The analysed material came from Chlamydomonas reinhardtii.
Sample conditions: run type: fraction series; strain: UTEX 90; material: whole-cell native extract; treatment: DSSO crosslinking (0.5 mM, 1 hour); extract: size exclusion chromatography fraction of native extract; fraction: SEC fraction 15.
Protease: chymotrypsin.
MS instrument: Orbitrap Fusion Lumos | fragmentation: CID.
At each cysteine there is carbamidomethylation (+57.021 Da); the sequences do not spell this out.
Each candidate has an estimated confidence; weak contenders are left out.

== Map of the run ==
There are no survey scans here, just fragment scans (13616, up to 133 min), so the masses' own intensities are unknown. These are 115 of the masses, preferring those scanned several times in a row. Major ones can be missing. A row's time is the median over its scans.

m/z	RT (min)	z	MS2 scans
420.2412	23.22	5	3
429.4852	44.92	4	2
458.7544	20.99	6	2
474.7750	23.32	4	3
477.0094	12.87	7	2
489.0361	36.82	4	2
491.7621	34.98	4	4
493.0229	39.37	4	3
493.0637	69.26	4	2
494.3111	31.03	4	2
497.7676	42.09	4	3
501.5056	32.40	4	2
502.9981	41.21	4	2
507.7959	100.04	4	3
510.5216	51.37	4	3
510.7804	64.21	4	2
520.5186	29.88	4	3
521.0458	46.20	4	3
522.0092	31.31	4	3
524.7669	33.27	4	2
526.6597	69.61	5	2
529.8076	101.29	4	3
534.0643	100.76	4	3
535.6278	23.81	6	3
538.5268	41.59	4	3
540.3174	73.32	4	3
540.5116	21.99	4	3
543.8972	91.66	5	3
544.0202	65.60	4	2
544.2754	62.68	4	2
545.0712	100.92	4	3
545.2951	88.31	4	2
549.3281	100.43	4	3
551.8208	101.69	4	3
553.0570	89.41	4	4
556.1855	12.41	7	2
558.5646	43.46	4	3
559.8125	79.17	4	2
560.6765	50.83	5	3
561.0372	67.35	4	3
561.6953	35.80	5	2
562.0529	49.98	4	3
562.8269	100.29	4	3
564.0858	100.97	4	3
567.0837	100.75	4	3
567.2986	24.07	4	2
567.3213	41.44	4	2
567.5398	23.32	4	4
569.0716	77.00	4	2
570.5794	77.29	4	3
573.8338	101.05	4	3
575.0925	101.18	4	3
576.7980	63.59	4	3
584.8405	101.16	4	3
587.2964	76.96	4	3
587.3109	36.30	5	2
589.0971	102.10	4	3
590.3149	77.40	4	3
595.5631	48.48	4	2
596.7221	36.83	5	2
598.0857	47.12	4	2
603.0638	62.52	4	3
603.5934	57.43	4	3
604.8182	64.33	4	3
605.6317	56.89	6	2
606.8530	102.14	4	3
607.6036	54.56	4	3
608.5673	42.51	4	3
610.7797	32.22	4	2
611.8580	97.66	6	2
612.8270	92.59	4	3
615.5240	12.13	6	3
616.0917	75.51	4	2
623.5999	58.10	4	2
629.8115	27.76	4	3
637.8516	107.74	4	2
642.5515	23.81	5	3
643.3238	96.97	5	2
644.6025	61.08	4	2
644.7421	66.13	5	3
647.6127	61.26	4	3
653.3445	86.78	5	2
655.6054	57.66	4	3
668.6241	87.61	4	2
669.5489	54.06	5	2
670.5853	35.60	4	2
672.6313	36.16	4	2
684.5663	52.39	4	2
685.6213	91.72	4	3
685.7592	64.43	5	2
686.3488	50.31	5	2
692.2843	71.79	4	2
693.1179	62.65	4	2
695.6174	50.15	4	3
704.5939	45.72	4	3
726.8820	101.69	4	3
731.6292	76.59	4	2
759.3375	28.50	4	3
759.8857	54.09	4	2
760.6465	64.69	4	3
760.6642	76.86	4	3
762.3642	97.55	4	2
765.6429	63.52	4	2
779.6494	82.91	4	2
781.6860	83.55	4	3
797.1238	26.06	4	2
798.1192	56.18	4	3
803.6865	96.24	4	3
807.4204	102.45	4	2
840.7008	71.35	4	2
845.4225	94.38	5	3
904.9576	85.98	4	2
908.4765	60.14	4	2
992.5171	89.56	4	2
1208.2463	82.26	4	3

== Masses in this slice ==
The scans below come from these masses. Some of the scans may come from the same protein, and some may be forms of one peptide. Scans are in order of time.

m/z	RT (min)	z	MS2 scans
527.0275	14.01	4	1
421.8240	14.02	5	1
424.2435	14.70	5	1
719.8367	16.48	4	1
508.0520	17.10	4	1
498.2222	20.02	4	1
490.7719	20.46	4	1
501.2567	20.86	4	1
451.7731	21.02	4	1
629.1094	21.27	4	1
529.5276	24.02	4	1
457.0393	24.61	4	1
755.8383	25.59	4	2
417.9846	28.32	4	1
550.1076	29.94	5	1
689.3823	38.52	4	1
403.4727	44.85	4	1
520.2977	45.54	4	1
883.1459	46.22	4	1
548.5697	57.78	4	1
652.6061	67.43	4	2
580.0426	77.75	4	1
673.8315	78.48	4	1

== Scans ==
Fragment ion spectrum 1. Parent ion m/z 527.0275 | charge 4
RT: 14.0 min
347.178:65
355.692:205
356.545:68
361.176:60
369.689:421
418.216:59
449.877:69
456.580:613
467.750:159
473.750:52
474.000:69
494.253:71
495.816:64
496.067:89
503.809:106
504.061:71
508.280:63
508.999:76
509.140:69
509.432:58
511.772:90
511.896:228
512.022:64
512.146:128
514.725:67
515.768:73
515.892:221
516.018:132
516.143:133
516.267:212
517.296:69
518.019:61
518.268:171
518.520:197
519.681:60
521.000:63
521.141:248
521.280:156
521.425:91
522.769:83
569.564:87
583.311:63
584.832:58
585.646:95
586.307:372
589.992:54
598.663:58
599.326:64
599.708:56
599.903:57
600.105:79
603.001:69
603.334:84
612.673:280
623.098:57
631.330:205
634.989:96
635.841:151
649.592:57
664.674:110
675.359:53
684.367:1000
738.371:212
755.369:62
Explained peaks: 586.307: y11^2, 635.841: y12^2 +V, 684.367: y13^2 +P, 456.580: y13^3, 585.646: y16^3 +KCV, 631.330: y17^3 +H, 473.750: y17^4, 738.371: b6, 369.689: b6^2, 418.216: b7^2 +P, 467.750: b8^2 +V, 634.989: b17^3, 675.359: y13-H2O^2, 361.176: b6-NH3^2, 522.769: p-NH3^4, 474.000: y17^4 13C
Candidate: VNHKCVPVGDKSSTHQKAL, 90%
Protein: Glucosamine/galactosamine-6-phosphate isomerase domain-containing protein (CHLRE_08g370650v5, A0A2K3DH97)

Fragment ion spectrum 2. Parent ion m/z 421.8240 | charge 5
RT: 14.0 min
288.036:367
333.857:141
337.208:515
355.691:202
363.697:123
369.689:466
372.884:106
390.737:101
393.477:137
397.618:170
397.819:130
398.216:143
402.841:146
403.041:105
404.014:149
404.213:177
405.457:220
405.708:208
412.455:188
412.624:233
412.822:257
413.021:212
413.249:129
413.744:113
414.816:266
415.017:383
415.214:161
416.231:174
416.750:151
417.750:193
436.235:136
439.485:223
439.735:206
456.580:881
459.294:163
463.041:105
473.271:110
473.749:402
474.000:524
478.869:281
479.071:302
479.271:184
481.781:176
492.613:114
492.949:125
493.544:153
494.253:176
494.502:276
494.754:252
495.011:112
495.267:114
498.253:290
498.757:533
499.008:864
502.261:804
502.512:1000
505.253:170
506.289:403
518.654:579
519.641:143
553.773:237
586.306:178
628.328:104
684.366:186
The same neutral mass as scan 1, at another charge and at about the same time. Recurring here: that scan's b6^2, y11^2, y13^2 and y13^3.
Explained peaks: 459.294: y4, 436.235: y8^2, 333.857: y9^3 +K, 586.306: y11^2 +GD, 684.366: y13^2 +PV, 456.580: y13^3, 479.271: b4, 369.689: b6^2 +CV, 553.773: b10^2
Candidate: VNHKCVPVGDKSSTHQKAL, 90%
Protein: Glucosamine/galactosamine-6-phosphate isomerase domain-containing protein (CHLRE_08g370650v5, A0A2K3DH97)

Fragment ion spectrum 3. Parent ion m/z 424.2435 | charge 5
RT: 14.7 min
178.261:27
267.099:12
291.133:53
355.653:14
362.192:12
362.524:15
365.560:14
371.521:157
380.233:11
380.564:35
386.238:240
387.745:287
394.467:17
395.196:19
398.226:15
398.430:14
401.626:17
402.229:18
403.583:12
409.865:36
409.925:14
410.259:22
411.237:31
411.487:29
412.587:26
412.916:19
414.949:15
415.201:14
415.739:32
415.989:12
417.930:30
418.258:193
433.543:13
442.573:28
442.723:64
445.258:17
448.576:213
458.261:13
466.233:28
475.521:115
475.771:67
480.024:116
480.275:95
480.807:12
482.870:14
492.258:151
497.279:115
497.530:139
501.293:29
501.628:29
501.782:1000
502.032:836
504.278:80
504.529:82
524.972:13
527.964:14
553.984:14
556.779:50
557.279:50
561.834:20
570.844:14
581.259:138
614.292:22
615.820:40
Explained peaks: nothing assigned
Candidate: no reliable match

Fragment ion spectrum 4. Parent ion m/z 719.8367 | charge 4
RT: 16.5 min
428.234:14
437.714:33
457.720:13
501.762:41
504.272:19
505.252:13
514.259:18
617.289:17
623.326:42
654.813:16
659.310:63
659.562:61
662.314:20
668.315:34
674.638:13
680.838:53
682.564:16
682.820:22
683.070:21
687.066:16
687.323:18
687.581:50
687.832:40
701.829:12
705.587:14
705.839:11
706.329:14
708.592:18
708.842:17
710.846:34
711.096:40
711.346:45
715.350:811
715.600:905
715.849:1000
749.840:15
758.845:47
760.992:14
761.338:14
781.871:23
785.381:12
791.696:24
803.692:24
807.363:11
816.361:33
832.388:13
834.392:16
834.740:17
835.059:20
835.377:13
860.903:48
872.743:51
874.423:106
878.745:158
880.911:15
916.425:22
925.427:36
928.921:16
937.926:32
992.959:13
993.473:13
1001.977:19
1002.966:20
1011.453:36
Explained peaks: 504.272: y4, 706.329: y6 +SD, 874.423: y8 +PA, 437.714: y8^2, 501.762: y9^2 +K, 623.326: y11^2 +KD, 680.838: y12^2 +D, 781.871: y14^2 +SD, 832.388: y15^2 +T, 860.903: y16^2 +G, 925.427: y17^2 +E, 617.289: y17^3, 1011.453: y19^2 +GD, 674.638: y19^3, 760.992: y22^3 +GSD, 803.692: y23^3 +K, 878.745: y25^3 +PK, 659.310: y25^4, 916.425: y26^3 +L, 687.581: y26^4, 428.234: b8^2, 514.259: b10^2 +GD, 758.845: b15^2, 816.361: b16^2 +D, 937.926: b18^2 +KD, 1001.977: b19^2 +K, 668.315: b19^3, 791.696: b23^3, 834.392: b24^3 +K, 872.743: b25^3 +D, 505.252: b10-H2O^2, 749.840: b15-H2O^2, 807.363: b16-H2O^2, 928.921: b18-H2O^2, 992.959: b19-H2O^2, 993.473: b19-NH3^2, 715.350: p-H2O^4, 659.562: y25^4 13C, 687.832: y26^4 13C, 715.600: p-H2O^4 13C, 715.849: p-H2O^4 13C2
Candidate: ELPKKGSDGDEGTSDDKDKPASDKDEL, 99%
Protein: Protein disulfide-isomerase (PDI, O48949)

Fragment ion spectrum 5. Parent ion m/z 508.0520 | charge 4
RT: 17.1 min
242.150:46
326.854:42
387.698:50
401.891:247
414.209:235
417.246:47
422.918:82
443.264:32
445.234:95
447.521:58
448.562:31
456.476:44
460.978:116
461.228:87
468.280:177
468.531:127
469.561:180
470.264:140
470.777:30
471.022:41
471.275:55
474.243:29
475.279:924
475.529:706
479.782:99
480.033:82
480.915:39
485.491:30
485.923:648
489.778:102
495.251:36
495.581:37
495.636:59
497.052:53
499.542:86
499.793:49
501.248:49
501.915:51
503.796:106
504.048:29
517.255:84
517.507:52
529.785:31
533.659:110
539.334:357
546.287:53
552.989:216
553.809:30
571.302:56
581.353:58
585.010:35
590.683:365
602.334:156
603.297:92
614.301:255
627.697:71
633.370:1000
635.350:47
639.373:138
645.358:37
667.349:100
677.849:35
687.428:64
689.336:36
Explained peaks: 687.428: y11^2, 539.334: y13^3 +NK, 414.209: b4, 422.918: b11^3, 552.989: b14^3 +PRH, 590.683: b15^3 +I, 633.370: b16^3 +Q, 242.150: y2-H2O, 503.796: p-NH3^4, 504.048: p-NH3^4 13C
Candidate: AARDNKKNRIVPRHIQL, 45%
Protein: Histone H2A (H2A-II, P50567), if the peptide is right

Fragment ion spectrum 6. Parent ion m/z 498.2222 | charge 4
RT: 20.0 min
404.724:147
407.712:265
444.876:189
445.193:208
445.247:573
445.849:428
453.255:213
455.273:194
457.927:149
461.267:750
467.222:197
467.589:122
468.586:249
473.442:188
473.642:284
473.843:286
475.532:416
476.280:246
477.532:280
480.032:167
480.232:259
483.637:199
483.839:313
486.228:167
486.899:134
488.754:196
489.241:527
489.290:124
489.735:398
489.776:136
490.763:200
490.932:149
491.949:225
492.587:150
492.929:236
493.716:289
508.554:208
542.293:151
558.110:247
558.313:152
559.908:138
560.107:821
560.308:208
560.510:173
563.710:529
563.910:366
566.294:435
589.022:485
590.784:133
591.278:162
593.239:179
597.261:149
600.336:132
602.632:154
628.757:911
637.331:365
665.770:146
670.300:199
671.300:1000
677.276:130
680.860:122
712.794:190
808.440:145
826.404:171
Explained peaks: 467.222: y3 +REY, 566.294: y4 +V, 637.331: y5 +A, 563.910: y14^3, 597.261: b11^2, 677.276: b12^2 +C, 712.794: b13^2 +A, 475.532: b13^3, 508.554: b14^3 +V, 493.716: p-H2O^4
Candidate: SGRRMCDATGTCAVREY, 90%
Protein: Peptidase M11 gametolysin domain-containing protein (CHLRE_06g278165v5, A0A2K3DP12)

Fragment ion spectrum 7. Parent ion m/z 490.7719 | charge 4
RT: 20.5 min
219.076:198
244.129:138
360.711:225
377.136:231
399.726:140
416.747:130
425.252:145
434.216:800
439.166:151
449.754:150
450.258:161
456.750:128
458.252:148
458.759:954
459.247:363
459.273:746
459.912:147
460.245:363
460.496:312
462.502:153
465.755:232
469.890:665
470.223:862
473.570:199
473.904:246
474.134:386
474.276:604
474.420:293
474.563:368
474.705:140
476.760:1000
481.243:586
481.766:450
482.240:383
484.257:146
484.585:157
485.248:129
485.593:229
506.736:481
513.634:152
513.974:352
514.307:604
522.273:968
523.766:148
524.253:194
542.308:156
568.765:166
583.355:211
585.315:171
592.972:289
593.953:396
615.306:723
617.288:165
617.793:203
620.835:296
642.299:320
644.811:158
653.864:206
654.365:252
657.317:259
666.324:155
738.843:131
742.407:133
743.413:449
Explained peaks: 459.273: y8^2, 585.315: y10^2 +HD, 620.835: y11^2 +A, 459.912: y12^3 +H, 583.355: b5, 360.711: b6^2 +H, 522.273: b9^2 +AHD, 657.317: b12-NH3^2
Candidate: RLLAEHAHDASEKRTLL, 70%
Protein: Methionine synthase reductase (CHLRE_16g683550v5, A0A2K3CUX5), if the peptide is right

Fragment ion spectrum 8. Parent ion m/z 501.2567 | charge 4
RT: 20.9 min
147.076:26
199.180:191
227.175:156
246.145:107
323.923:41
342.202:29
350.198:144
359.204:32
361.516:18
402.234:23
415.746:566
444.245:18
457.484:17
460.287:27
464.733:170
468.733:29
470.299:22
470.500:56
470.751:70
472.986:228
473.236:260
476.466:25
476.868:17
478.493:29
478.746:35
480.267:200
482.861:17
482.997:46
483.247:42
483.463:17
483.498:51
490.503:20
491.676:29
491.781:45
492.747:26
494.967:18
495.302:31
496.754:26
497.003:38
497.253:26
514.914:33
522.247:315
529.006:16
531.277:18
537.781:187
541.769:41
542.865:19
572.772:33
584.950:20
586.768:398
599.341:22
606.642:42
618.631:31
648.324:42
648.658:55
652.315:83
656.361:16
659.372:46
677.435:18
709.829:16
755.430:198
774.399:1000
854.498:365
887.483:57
Explained peaks: 460.287: y4, 415.746: y7^2 +VRD, 480.267: y8^2 +E, 537.781: y9^2 +D, 652.315: y11^2 +ND, 709.829: y12^2 +D, 350.198: b6^2, 464.733: b8^2 +ND, 522.247: b9^2 +D, 586.768: b10^2 +E, 514.914: b13^3 +VRD, 496.754: p-H2O^4, 497.003: p-NH3^4, 497.253: p-NH3^4 13C
Candidate: RRALSDNDDEVRDRATL, 90%
Protein: Coatomer subunit gamma (CHLRE_06g310750v5, A0A2K3DRN1)

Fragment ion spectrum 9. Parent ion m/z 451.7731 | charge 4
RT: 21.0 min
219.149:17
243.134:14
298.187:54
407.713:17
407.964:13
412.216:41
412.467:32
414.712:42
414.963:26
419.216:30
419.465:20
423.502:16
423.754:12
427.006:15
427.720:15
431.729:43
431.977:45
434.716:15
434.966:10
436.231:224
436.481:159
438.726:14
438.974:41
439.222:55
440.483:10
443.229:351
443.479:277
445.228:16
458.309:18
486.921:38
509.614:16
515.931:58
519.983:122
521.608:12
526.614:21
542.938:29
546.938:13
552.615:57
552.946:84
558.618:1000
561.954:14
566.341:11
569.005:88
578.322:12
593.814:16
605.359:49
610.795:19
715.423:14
Explained peaks: 458.309: y4, 298.187: y5^2 +H, 566.341: y10^2, 715.423: y13^2 +QGL, 519.983: y14^3 +K, 569.005: y15^3 +F, 427.006: y15^4, 605.359: b11^2, 219.149: a2
Candidate: VFKQGLAKSIHHARVL, 90%
Protein: Uncharacterized protein (CHLRE_08g359750v5, A8JGF8)

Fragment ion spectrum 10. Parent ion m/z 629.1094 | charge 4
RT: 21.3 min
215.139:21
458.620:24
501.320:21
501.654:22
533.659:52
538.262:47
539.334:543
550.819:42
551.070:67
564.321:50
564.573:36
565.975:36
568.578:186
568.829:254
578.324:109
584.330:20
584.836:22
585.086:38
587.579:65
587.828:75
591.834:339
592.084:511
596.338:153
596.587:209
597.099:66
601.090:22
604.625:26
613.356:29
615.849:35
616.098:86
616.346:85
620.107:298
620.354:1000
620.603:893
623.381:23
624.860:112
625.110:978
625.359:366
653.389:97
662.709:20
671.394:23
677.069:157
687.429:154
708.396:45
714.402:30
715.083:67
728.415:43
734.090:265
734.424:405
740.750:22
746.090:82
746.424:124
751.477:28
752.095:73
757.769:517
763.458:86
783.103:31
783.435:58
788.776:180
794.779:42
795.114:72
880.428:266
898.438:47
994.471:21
Explained peaks: 763.458: y6, 623.381: y10^2, 687.429: y11^2 +K, 458.620: y11^3, 751.477: y12^2 +K, 501.320: y12^3, 539.334: y13^3 +N, 653.389: y16^3 +ARD, 677.069: y17^3 +A, 715.083: y18^3 +N, 734.090: y19^3 +G, 550.819: y19^4, 757.769: y20^3 +A, 568.578: y20^4, 898.438: b9, 584.330: b16^3, 714.402: b19^3 +PRH, 752.095: b20^3 +I, 794.779: b21^3 +Q, 538.262: b6-H2O, 880.428: b9-H2O, 994.471: b10-H2O, 215.139: a2, 624.860: p-NH3^4, 501.654: y12^3 13C, 551.070: y19^4 13C, 568.829: y20^4 13C, 734.424: y19^3 13C, 795.114: b21^3 13C
Candidate: ELAGNAARDNKKNRIVPRHIQL, 99%
Protein: Histone H2A (H2A-II, P50567)

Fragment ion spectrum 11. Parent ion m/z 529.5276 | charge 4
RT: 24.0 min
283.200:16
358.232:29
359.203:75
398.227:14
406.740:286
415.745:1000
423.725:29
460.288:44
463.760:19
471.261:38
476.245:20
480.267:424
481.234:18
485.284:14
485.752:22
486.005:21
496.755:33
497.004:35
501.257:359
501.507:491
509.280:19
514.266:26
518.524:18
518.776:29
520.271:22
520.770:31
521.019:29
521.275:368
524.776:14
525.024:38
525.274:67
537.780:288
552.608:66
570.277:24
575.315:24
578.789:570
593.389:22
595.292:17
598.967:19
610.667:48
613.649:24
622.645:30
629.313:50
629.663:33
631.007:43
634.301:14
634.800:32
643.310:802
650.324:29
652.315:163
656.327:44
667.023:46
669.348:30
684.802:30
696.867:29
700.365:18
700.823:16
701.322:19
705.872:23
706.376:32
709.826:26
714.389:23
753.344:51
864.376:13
Compared with scan 8, this peptide measures about 113.08 Da heavier. Shared peaks include that scan's y4, y7^2, y8^2, y9^2, y11^2 and y12^2. Shifted by that mass, divided by the ion's charge: scan 8's b6^2 to 406.740 (b7^2 here), b8^2 to 521.275 (b9^2 here), b9^2 to 578.789 (b10^2 here), b10^2 to 643.310 (b11^2 here), b13^3 to 552.608 (b14^3 here).
Explained peaks: 460.288: y4, 575.315: y5 +D, 415.745: y7^2 +VR, 480.267: y8^2 +E, 537.780: y9^2 +D, 595.292: y10^2 +D, 652.315: y11^2 +N, 709.826: y12^2 +D, 753.344: y13^2 +S, 501.257: y17^4, 406.740: b7^2, 463.760: b8^2 +N, 521.275: b9^2 +D, 578.789: b10^2 +D, 643.310: b11^2 +E, 514.266: b13^3 +VR, 552.608: b14^3 +D, 714.389: y6-NH3, 471.261: y8-H2O^2, 700.823: y12-H2O^2, 701.322: y12-NH3^2, 593.389: b5-NH3, 398.227: b7-NH3^2, 570.277: b10-NH3^2, 634.301: b11-H2O^2, 634.800: b11-NH3^2, 525.024: p-H2O^4, 525.274: p-NH3^4, 501.507: y17^4 13C
Candidate: LRRALSDNDDEVRDRATL, 99%
Protein: Coatomer subunit gamma (CHLRE_06g310750v5, A0A2K3DRN1)

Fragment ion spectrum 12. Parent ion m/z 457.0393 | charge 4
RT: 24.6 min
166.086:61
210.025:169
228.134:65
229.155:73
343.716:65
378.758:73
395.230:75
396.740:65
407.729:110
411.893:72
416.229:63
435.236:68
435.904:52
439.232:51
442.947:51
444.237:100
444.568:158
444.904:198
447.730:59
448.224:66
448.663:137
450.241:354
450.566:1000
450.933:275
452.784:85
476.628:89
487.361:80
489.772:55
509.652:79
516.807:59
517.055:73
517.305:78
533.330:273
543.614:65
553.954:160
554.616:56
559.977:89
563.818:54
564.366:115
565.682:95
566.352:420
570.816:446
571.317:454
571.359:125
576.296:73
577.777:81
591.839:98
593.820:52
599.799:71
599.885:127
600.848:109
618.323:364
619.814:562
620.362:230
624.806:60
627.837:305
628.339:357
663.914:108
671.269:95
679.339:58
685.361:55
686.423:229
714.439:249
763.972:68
Explained peaks: 487.361: y4, 564.366: y11^2, 599.885: y12^2 +A, 663.914: y14^2 +GA, 442.947: y14^3, 714.439: y15^2 +T, 476.628: y15^3, 763.972: y16^2 +V, 509.652: y16^3, 533.330: y17^3 +A, 566.352: y18^3 +V, 563.818: b13^2, 620.362: b14^2 +L, 452.784: p-NH3^4, 228.134: internal-GGL
Candidate: KVAVTGAAGRTGGLVVKKL, 99%
Protein: NAD(P)-binding domain-containing protein (CHLRE_06g279850v5, A0A2K3DPM9)

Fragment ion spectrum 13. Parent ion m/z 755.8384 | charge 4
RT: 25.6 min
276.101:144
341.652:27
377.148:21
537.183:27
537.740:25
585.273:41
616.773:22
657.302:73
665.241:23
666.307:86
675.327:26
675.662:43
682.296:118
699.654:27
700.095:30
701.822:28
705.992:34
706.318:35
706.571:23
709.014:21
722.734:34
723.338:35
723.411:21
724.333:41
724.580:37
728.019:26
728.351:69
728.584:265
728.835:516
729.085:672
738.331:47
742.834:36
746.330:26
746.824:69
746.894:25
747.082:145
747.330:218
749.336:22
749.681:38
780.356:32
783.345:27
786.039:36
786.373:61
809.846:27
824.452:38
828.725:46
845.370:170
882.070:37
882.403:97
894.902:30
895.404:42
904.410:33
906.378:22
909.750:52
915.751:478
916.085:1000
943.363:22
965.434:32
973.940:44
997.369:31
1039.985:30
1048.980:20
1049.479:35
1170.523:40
Explained peaks: 276.101: y2 +PC, 377.148: y3 +T, 537.183: y4 +C, 665.241: y5 +Q, 997.369: y9, 666.307: y19^3, 1049.479: y20^2 +T, 675.327: b19^3, 709.014: b20^3 +T, 728.019: b21^3 +G, 786.039: b23^3 +SS, 828.725: b24^3 +Q, 882.070: b25^3 +C, 915.751: b26^3 +T, 906.378: b8-NH3, 675.662: b19^3 13C, 786.373: b23^3 13C, 882.403: b25^3 13C, 916.085: b26^3 13C
Candidate: SRYGGELCTKCPAGTVASKTGSSQCTPC, 85%
Protein: Mastigoneme-like protein (Q8LRM7)

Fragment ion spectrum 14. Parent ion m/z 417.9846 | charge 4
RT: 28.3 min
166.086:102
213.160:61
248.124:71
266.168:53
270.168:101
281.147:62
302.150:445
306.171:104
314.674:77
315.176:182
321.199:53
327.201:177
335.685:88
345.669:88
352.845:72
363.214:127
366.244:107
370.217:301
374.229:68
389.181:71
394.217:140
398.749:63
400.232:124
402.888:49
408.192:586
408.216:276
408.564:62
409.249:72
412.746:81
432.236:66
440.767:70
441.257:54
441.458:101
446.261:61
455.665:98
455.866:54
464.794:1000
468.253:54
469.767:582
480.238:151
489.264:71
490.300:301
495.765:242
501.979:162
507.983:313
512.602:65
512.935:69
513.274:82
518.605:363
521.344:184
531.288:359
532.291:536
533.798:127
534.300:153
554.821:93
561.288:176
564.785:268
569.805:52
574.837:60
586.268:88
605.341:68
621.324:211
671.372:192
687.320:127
Explained peaks: 446.261: y4, 561.288: y5 +D, 281.147: y5^2, 345.669: y6^2 +E, 440.767: b9^2, 490.300: b10^2 +V, 327.201: b10^3, 554.821: b11^2 +E, 370.217: b11^3, 408.564: b12^3 +D, 432.236: b13^3 +A, 513.274: b15^3 +DK
Candidate: KKTGPPAVTVEDADKL, 65%
Protein: Protein disulfide-isomerase (PDI, O48949), if the peptide is right

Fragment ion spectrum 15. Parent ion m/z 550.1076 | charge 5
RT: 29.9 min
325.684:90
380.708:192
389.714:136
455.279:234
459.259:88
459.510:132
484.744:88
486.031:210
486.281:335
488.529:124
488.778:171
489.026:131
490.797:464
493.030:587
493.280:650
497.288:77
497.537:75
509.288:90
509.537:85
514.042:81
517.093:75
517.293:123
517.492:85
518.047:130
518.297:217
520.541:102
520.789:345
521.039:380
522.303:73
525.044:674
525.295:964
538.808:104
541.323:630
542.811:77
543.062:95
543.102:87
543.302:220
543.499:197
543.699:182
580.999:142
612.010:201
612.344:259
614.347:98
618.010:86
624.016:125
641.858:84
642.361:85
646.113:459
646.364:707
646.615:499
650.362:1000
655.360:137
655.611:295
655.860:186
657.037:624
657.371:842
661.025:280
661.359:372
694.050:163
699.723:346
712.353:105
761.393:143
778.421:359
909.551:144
Explained peaks: 650.362: y6, 325.684: y6^2, 778.421: y7 +Q, 389.714: y7^2, 580.999: b15^3, 624.016: b16^3 +E, 657.037: b17^3 +V, 699.723: b18^3 +Q, 761.393: y7-NH3, 380.708: y7-H2O^2, 657.371: b17^3 13C
Candidate: KNKYGVRAVPIRKDDEVQVTRGAF, 60%
Protein: Uncharacterized protein (CHLRE_01g040000v5, A8HMG7), if the peptide is right

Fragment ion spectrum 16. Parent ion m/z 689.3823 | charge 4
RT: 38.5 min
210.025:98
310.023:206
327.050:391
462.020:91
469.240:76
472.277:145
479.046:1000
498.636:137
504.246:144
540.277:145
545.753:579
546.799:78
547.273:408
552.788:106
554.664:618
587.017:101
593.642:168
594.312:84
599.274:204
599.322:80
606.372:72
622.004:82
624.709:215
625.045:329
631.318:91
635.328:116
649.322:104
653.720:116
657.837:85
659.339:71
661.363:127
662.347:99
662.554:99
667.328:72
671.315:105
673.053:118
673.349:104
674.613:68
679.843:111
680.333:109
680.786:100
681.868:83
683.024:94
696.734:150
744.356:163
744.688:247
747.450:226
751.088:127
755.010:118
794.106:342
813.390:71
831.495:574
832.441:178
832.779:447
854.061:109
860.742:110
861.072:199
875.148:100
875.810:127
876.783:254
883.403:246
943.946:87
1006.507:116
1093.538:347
Explained peaks: 667.328: y5, 883.403: y7 +SE, 1093.538: y9 +PL, 547.273: y9^2, 631.318: y11^2 +PA, 747.450: b13^2, 498.636: b13^3, 831.495: b15^2 +PA, 554.664: b15^3, 587.017: b16^3 +P, 624.709: b17^3 +L, 653.720: b18^3 +S, 696.734: b19^3 +E, 751.088: b20^3 +Y, 794.106: b21^3 +E, 832.441: b22^3 +D, 875.148: b23^3 +K, 649.322: y5-H2O, 625.045: b17^3 13C, 832.779: b22^3 13C
Candidate: VTNIRTRKGLKPEPAPLSEYEDKL, 90%
Protein: Elongation factor Tu, chloroplastic (CHLRE_12g516200v5, A8JHX9)

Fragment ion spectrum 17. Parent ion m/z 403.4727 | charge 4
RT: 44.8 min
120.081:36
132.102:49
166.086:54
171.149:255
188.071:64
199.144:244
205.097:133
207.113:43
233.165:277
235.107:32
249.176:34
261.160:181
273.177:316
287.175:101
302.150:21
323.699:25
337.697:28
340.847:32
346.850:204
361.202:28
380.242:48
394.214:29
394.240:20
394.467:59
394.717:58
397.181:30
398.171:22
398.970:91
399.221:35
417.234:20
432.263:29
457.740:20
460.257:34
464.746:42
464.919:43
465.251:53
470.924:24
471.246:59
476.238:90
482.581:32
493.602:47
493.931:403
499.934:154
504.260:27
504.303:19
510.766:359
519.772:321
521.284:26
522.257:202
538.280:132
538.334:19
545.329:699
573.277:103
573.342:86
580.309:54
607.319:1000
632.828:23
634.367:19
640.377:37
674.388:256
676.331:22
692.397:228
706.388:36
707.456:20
Explained peaks: 166.086: y1 +F, 471.246: y8^2, 519.772: y9^2 +P, 346.850: y9^3, 470.924: y12^3 +KMI, 499.934: y13^3 +S, 460.257: b4, 573.342: b5 +I, 287.175: b5^2, 510.766: y9-H2O^2, 632.828: y11-H2O^2, 432.263: a4, 398.970: p-H2O^4, 399.221: p-NH3^4, 120.081: imm F
Candidate: ISKMIPTADKGRFF, 90%
Protein: Elongation factor Tu, chloroplastic (CHLRE_12g516200v5, A8JHX9)

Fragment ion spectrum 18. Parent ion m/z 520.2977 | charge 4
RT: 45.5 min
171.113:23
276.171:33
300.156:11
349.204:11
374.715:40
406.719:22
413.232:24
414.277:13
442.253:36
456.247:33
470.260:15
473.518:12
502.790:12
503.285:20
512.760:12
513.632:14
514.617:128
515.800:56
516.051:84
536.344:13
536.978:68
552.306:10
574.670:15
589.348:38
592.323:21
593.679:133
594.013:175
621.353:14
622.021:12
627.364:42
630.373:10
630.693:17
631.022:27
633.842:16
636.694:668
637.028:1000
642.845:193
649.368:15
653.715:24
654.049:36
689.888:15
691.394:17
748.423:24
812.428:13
Explained peaks: 414.277: y8^2, 627.364: y12^2, 691.394: y13^2 +Q, 536.978: y15^3 +AR, 574.670: y16^3 +I, 593.679: y17^3 +G, 636.694: y18^3 +E, 171.113: b2 +AV, 300.156: b3 +E, 470.260: b5 +GI, 349.204: b7^2 +AR, 413.232: b8^2 +Q, 515.800: p-H2O^4, 516.051: p-H2O^4 13C, 594.013: y17^3 13C, 637.028: y18^3 13C
Candidate: AVEGIARQPEAEGKIRGALL, 90%
Protein: ATP synthase subunit c, chloroplastic (atpH, Q37304)

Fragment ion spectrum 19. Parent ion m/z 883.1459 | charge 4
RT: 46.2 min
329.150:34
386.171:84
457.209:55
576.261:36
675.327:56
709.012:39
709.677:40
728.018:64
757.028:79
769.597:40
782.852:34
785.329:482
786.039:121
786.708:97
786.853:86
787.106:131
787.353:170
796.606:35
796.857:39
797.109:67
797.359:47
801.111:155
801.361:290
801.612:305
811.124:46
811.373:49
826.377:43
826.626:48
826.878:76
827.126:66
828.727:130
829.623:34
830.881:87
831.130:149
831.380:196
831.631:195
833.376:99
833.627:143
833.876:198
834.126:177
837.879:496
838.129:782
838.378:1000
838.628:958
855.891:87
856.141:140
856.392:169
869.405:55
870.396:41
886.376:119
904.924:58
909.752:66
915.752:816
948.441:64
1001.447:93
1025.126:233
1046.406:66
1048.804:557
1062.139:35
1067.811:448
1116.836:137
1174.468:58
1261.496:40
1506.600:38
Compared with scan 13, this peptide measures about 509.23 Da heavier. Shared peaks include scan 13's b19^3, b20^3, b21^3, b23^3, b24^3 and b26^3. Moved by the same mass: scan 13's y2 to 785.329 (y7 here), y3 to 886.376 (y8 here), y4 to 1046.406 (y9 here), y5 to 1174.468 (y10 here), y9 to 1506.600 (y14 here).
Explained peaks: 329.150: y2 +FY, 386.171: y3 +G, 457.209: y4 +A, 785.329: y7 +PCA, 886.376: y8 +T, 1046.406: y9 +C, 1174.468: y10 +Q, 1261.496: y11 +S, 1506.600: y14 +TGS, 869.405: b16^2, 904.924: b17^2 +A, 948.441: b18^2 +S, 675.327: b19^3 +K, 709.012: b20^3 +T, 728.018: b21^3 +G, 757.028: b22^3 +S, 786.039: b23^3 +S, 828.727: b24^3 +Q, 915.752: b26^3 +CT, 1001.447: b28^3 +PC, 1025.126: b29^3 +A, 1048.804: b30^3 +A, 1067.811: b31^3 +G, 1116.836: b32^3 +F
Candidate: SRYGGELCTKCPAGTVASKTGSSQCTPCAAGFY, 99%
Protein: Mastigoneme-like protein (Q8LRM7)

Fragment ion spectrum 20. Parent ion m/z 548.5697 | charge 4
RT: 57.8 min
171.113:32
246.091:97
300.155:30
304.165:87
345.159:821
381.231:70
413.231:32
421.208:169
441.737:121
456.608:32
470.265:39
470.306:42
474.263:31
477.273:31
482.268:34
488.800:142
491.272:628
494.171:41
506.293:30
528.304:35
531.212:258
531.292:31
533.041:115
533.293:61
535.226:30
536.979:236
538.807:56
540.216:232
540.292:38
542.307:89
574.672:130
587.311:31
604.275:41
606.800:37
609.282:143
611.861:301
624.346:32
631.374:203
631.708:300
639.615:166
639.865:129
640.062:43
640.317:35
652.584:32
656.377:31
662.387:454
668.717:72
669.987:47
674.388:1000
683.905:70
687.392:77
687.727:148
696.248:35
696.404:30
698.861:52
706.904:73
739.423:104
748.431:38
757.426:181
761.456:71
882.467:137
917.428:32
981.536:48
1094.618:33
Explained peaks: 683.905: y13^2, 574.672: y16^3 +ARQ, 631.374: y18^3 +GI, 674.388: y19^3 +E, 171.113: b2 +AV, 300.155: b3 +E, 470.265: b5 +GI, 413.231: b8^2 +ARQ, 687.392: b20^3, 739.423: y14-NH3^2, 631.708: y18^3 13C, 687.727: b20^3 13C
Candidate: AVEGIARQPEAEGKIRGALLL, 40%
Protein: ATP synthase subunit c, chloroplastic (atpH, Q37304), if the peptide is right

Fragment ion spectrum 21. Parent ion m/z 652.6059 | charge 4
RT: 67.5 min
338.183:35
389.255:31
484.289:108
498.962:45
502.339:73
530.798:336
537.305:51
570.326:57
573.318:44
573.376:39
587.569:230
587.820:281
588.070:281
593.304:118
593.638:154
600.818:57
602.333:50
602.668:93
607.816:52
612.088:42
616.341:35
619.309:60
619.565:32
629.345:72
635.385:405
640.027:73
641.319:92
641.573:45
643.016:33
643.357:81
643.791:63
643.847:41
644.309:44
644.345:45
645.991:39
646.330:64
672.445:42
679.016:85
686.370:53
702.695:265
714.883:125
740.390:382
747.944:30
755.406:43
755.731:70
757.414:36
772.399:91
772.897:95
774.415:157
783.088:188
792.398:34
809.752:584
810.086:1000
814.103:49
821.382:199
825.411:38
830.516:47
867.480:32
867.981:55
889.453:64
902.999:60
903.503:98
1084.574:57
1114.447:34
Explained peaks: 338.183: y2 +RY, 530.798: y9^2, 686.370: y12^2 +PVD, 714.883: y13^2 +G, 772.399: y14^2 +D, 889.453: y16^2 +PH, 593.304: y16^3, 645.991: y18^3 +SA, 679.016: y19^3 +V, 702.695: y20^3 +A, 740.390: y21^3 +L, 783.088: y22^3 +K, 587.569: y22^4, 389.255: b3 +FLK, 502.339: b4 +L, 573.376: b5 +A, 672.445: b6 +V, 830.516: b8 +SA, 774.415: b15^2, 573.318: b17^3 +GL, 757.414: b22^3, 587.820: y22^4 13C, 588.070: y22^4 13C2, 593.638: y16^3 13C, 646.330: y18^3 13C, 772.897: y14^2 13C
Candidate: FLKLAVSAPHDGPVDGLPRIADRY, 99%
Protein: Sulfatase N-terminal domain-containing protein (CHLRE_04g226050v5, A0A2K3DUM3)

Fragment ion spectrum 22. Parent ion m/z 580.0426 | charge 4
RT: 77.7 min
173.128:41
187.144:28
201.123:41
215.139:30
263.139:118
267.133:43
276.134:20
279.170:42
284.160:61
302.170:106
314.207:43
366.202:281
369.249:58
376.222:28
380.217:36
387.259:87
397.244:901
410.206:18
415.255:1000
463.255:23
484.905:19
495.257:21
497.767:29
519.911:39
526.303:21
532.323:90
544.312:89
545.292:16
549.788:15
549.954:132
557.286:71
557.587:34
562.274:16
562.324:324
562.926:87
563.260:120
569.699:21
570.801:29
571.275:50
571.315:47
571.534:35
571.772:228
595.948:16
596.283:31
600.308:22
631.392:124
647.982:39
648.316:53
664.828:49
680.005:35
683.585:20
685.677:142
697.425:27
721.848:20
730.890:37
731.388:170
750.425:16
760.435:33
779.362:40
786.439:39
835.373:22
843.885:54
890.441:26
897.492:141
Explained peaks: 263.139: y2 +PF, 376.222: y3 +L, 532.323: y4 +R, 631.392: y5 +V, 760.435: y6 +E, 495.257: y8^2 +ND, 549.788: b9^2, 600.308: b10^2 +T, 664.828: b11^2 +E, 721.848: b12^2 +N, 779.362: b13^2 +D, 519.911: b13^3, 843.885: b14^2 +E, 562.926: b14^3, 595.948: b15^3 +V, 647.982: b16^3 +R, 685.677: b17^3 +L, 835.373: b14-NH3^2, 563.260: b14^3 13C, 596.283: b15^3 13C, 648.316: b16^3 13C
Candidate: KERLPDDMLTENDEVRLPF, 99%
Protein: ATP-dependent Clp protease proteolytic subunit (CHLRE_07g331500v5, A8IH07)

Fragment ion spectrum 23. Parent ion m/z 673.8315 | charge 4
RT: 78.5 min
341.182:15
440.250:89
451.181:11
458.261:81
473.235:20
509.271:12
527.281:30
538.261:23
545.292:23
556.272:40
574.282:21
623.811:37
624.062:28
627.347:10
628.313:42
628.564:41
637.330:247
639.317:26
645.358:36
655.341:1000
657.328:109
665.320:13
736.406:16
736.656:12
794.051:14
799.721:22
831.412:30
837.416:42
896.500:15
Explained peaks: nothing assigned
Candidate: unassigned

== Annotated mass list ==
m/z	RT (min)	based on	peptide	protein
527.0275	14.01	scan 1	VNHKCVPVGDKSSTHQKAL	Glucosamine/galactosamine-6-phosphate isomerase domain-containing protein (A0A2K3DH97)
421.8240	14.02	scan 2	VNHKCVPVGDKSSTHQKAL	Glucosamine/galactosamine-6-phosphate isomerase domain-containing protein (A0A2K3DH97)
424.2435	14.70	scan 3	no label	-
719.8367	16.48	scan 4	ELPKKGSDGDEGTSDDKDKPASDKDEL	PDI
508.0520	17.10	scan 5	AARDNKKNRIVPRHIQL (only a guess)	H2A-II, if the peptide is right
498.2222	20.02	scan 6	SGRRMCDATGTCAVREY	Peptidase M11 gametolysin domain-containing protein (A0A2K3DP12)
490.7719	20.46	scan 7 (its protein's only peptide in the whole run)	RLLAEHAHDASEKRTLL (uncertain)	Methionine synthase reductase (A0A2K3CUX5), if the peptide is right (rests on one peptide)
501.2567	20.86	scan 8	RRALSDNDDEVRDRATL	Coatomer subunit gamma (A0A2K3DRN1)
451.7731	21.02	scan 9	VFKQGLAKSIHHARVL	Uncharacterized protein (A8JGF8)
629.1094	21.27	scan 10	ELAGNAARDNKKNRIVPRHIQL	H2A-II
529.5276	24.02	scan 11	LRRALSDNDDEVRDRATL	Coatomer subunit gamma (A0A2K3DRN1)
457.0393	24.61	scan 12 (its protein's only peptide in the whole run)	KVAVTGAAGRTGGLVVKKL	NAD(P)-binding domain-containing protein (A0A2K3DPM9) (rests on one peptide)
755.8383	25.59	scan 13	SRYGGELCTKCPAGTVASKTGSSQCTPC	Mastigoneme-like protein (Q8LRM7)
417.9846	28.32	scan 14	KKTGPPAVTVEDADKL (uncertain)	PDI, if the peptide is right
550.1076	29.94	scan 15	KNKYGVRAVPIRKDDEVQVTRGAF (uncertain)	Uncharacterized protein (A8HMG7), if the peptide is right
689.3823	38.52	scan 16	VTNIRTRKGLKPEPAPLSEYEDKL	Elongation factor Tu, chloroplastic (A8JHX9)
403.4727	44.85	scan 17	ISKMIPTADKGRFF	Elongation factor Tu, chloroplastic (A8JHX9)
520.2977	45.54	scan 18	AVEGIARQPEAEGKIRGALL	atpH
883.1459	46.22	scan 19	SRYGGELCTKCPAGTVASKTGSSQCTPCAAGFY	Mastigoneme-like protein (Q8LRM7)
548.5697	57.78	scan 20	AVEGIARQPEAEGKIRGALLL (only a guess)	atpH, if the peptide is right
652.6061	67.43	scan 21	FLKLAVSAPHDGPVDGLPRIADRY	Sulfatase N-terminal domain-containing protein (A0A2K3DUM3)
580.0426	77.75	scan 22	KERLPDDMLTENDEVRLPF	ATP-dependent Clp protease proteolytic subunit (A8IH07)
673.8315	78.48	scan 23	no label	-

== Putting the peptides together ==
- Scans 8 and 11: 2 peptides of Coatomer subunit gamma (CHLRE_06g310750v5, A0A2K3DRN1). These scans cover residues 528-545 of its 899 residues.
- Scans 13 and 19: 2 peptides of Mastigoneme-like protein (Q8LRM7). These scans cover residues 1733-1765 of its 1997 residues.
- Scans 16 and 17: 2 peptides of Elongation factor Tu, chloroplastic (CHLRE_12g516200v5, A8JHX9). These scans cover residues 382-395 and 822-845 of its 845 residues.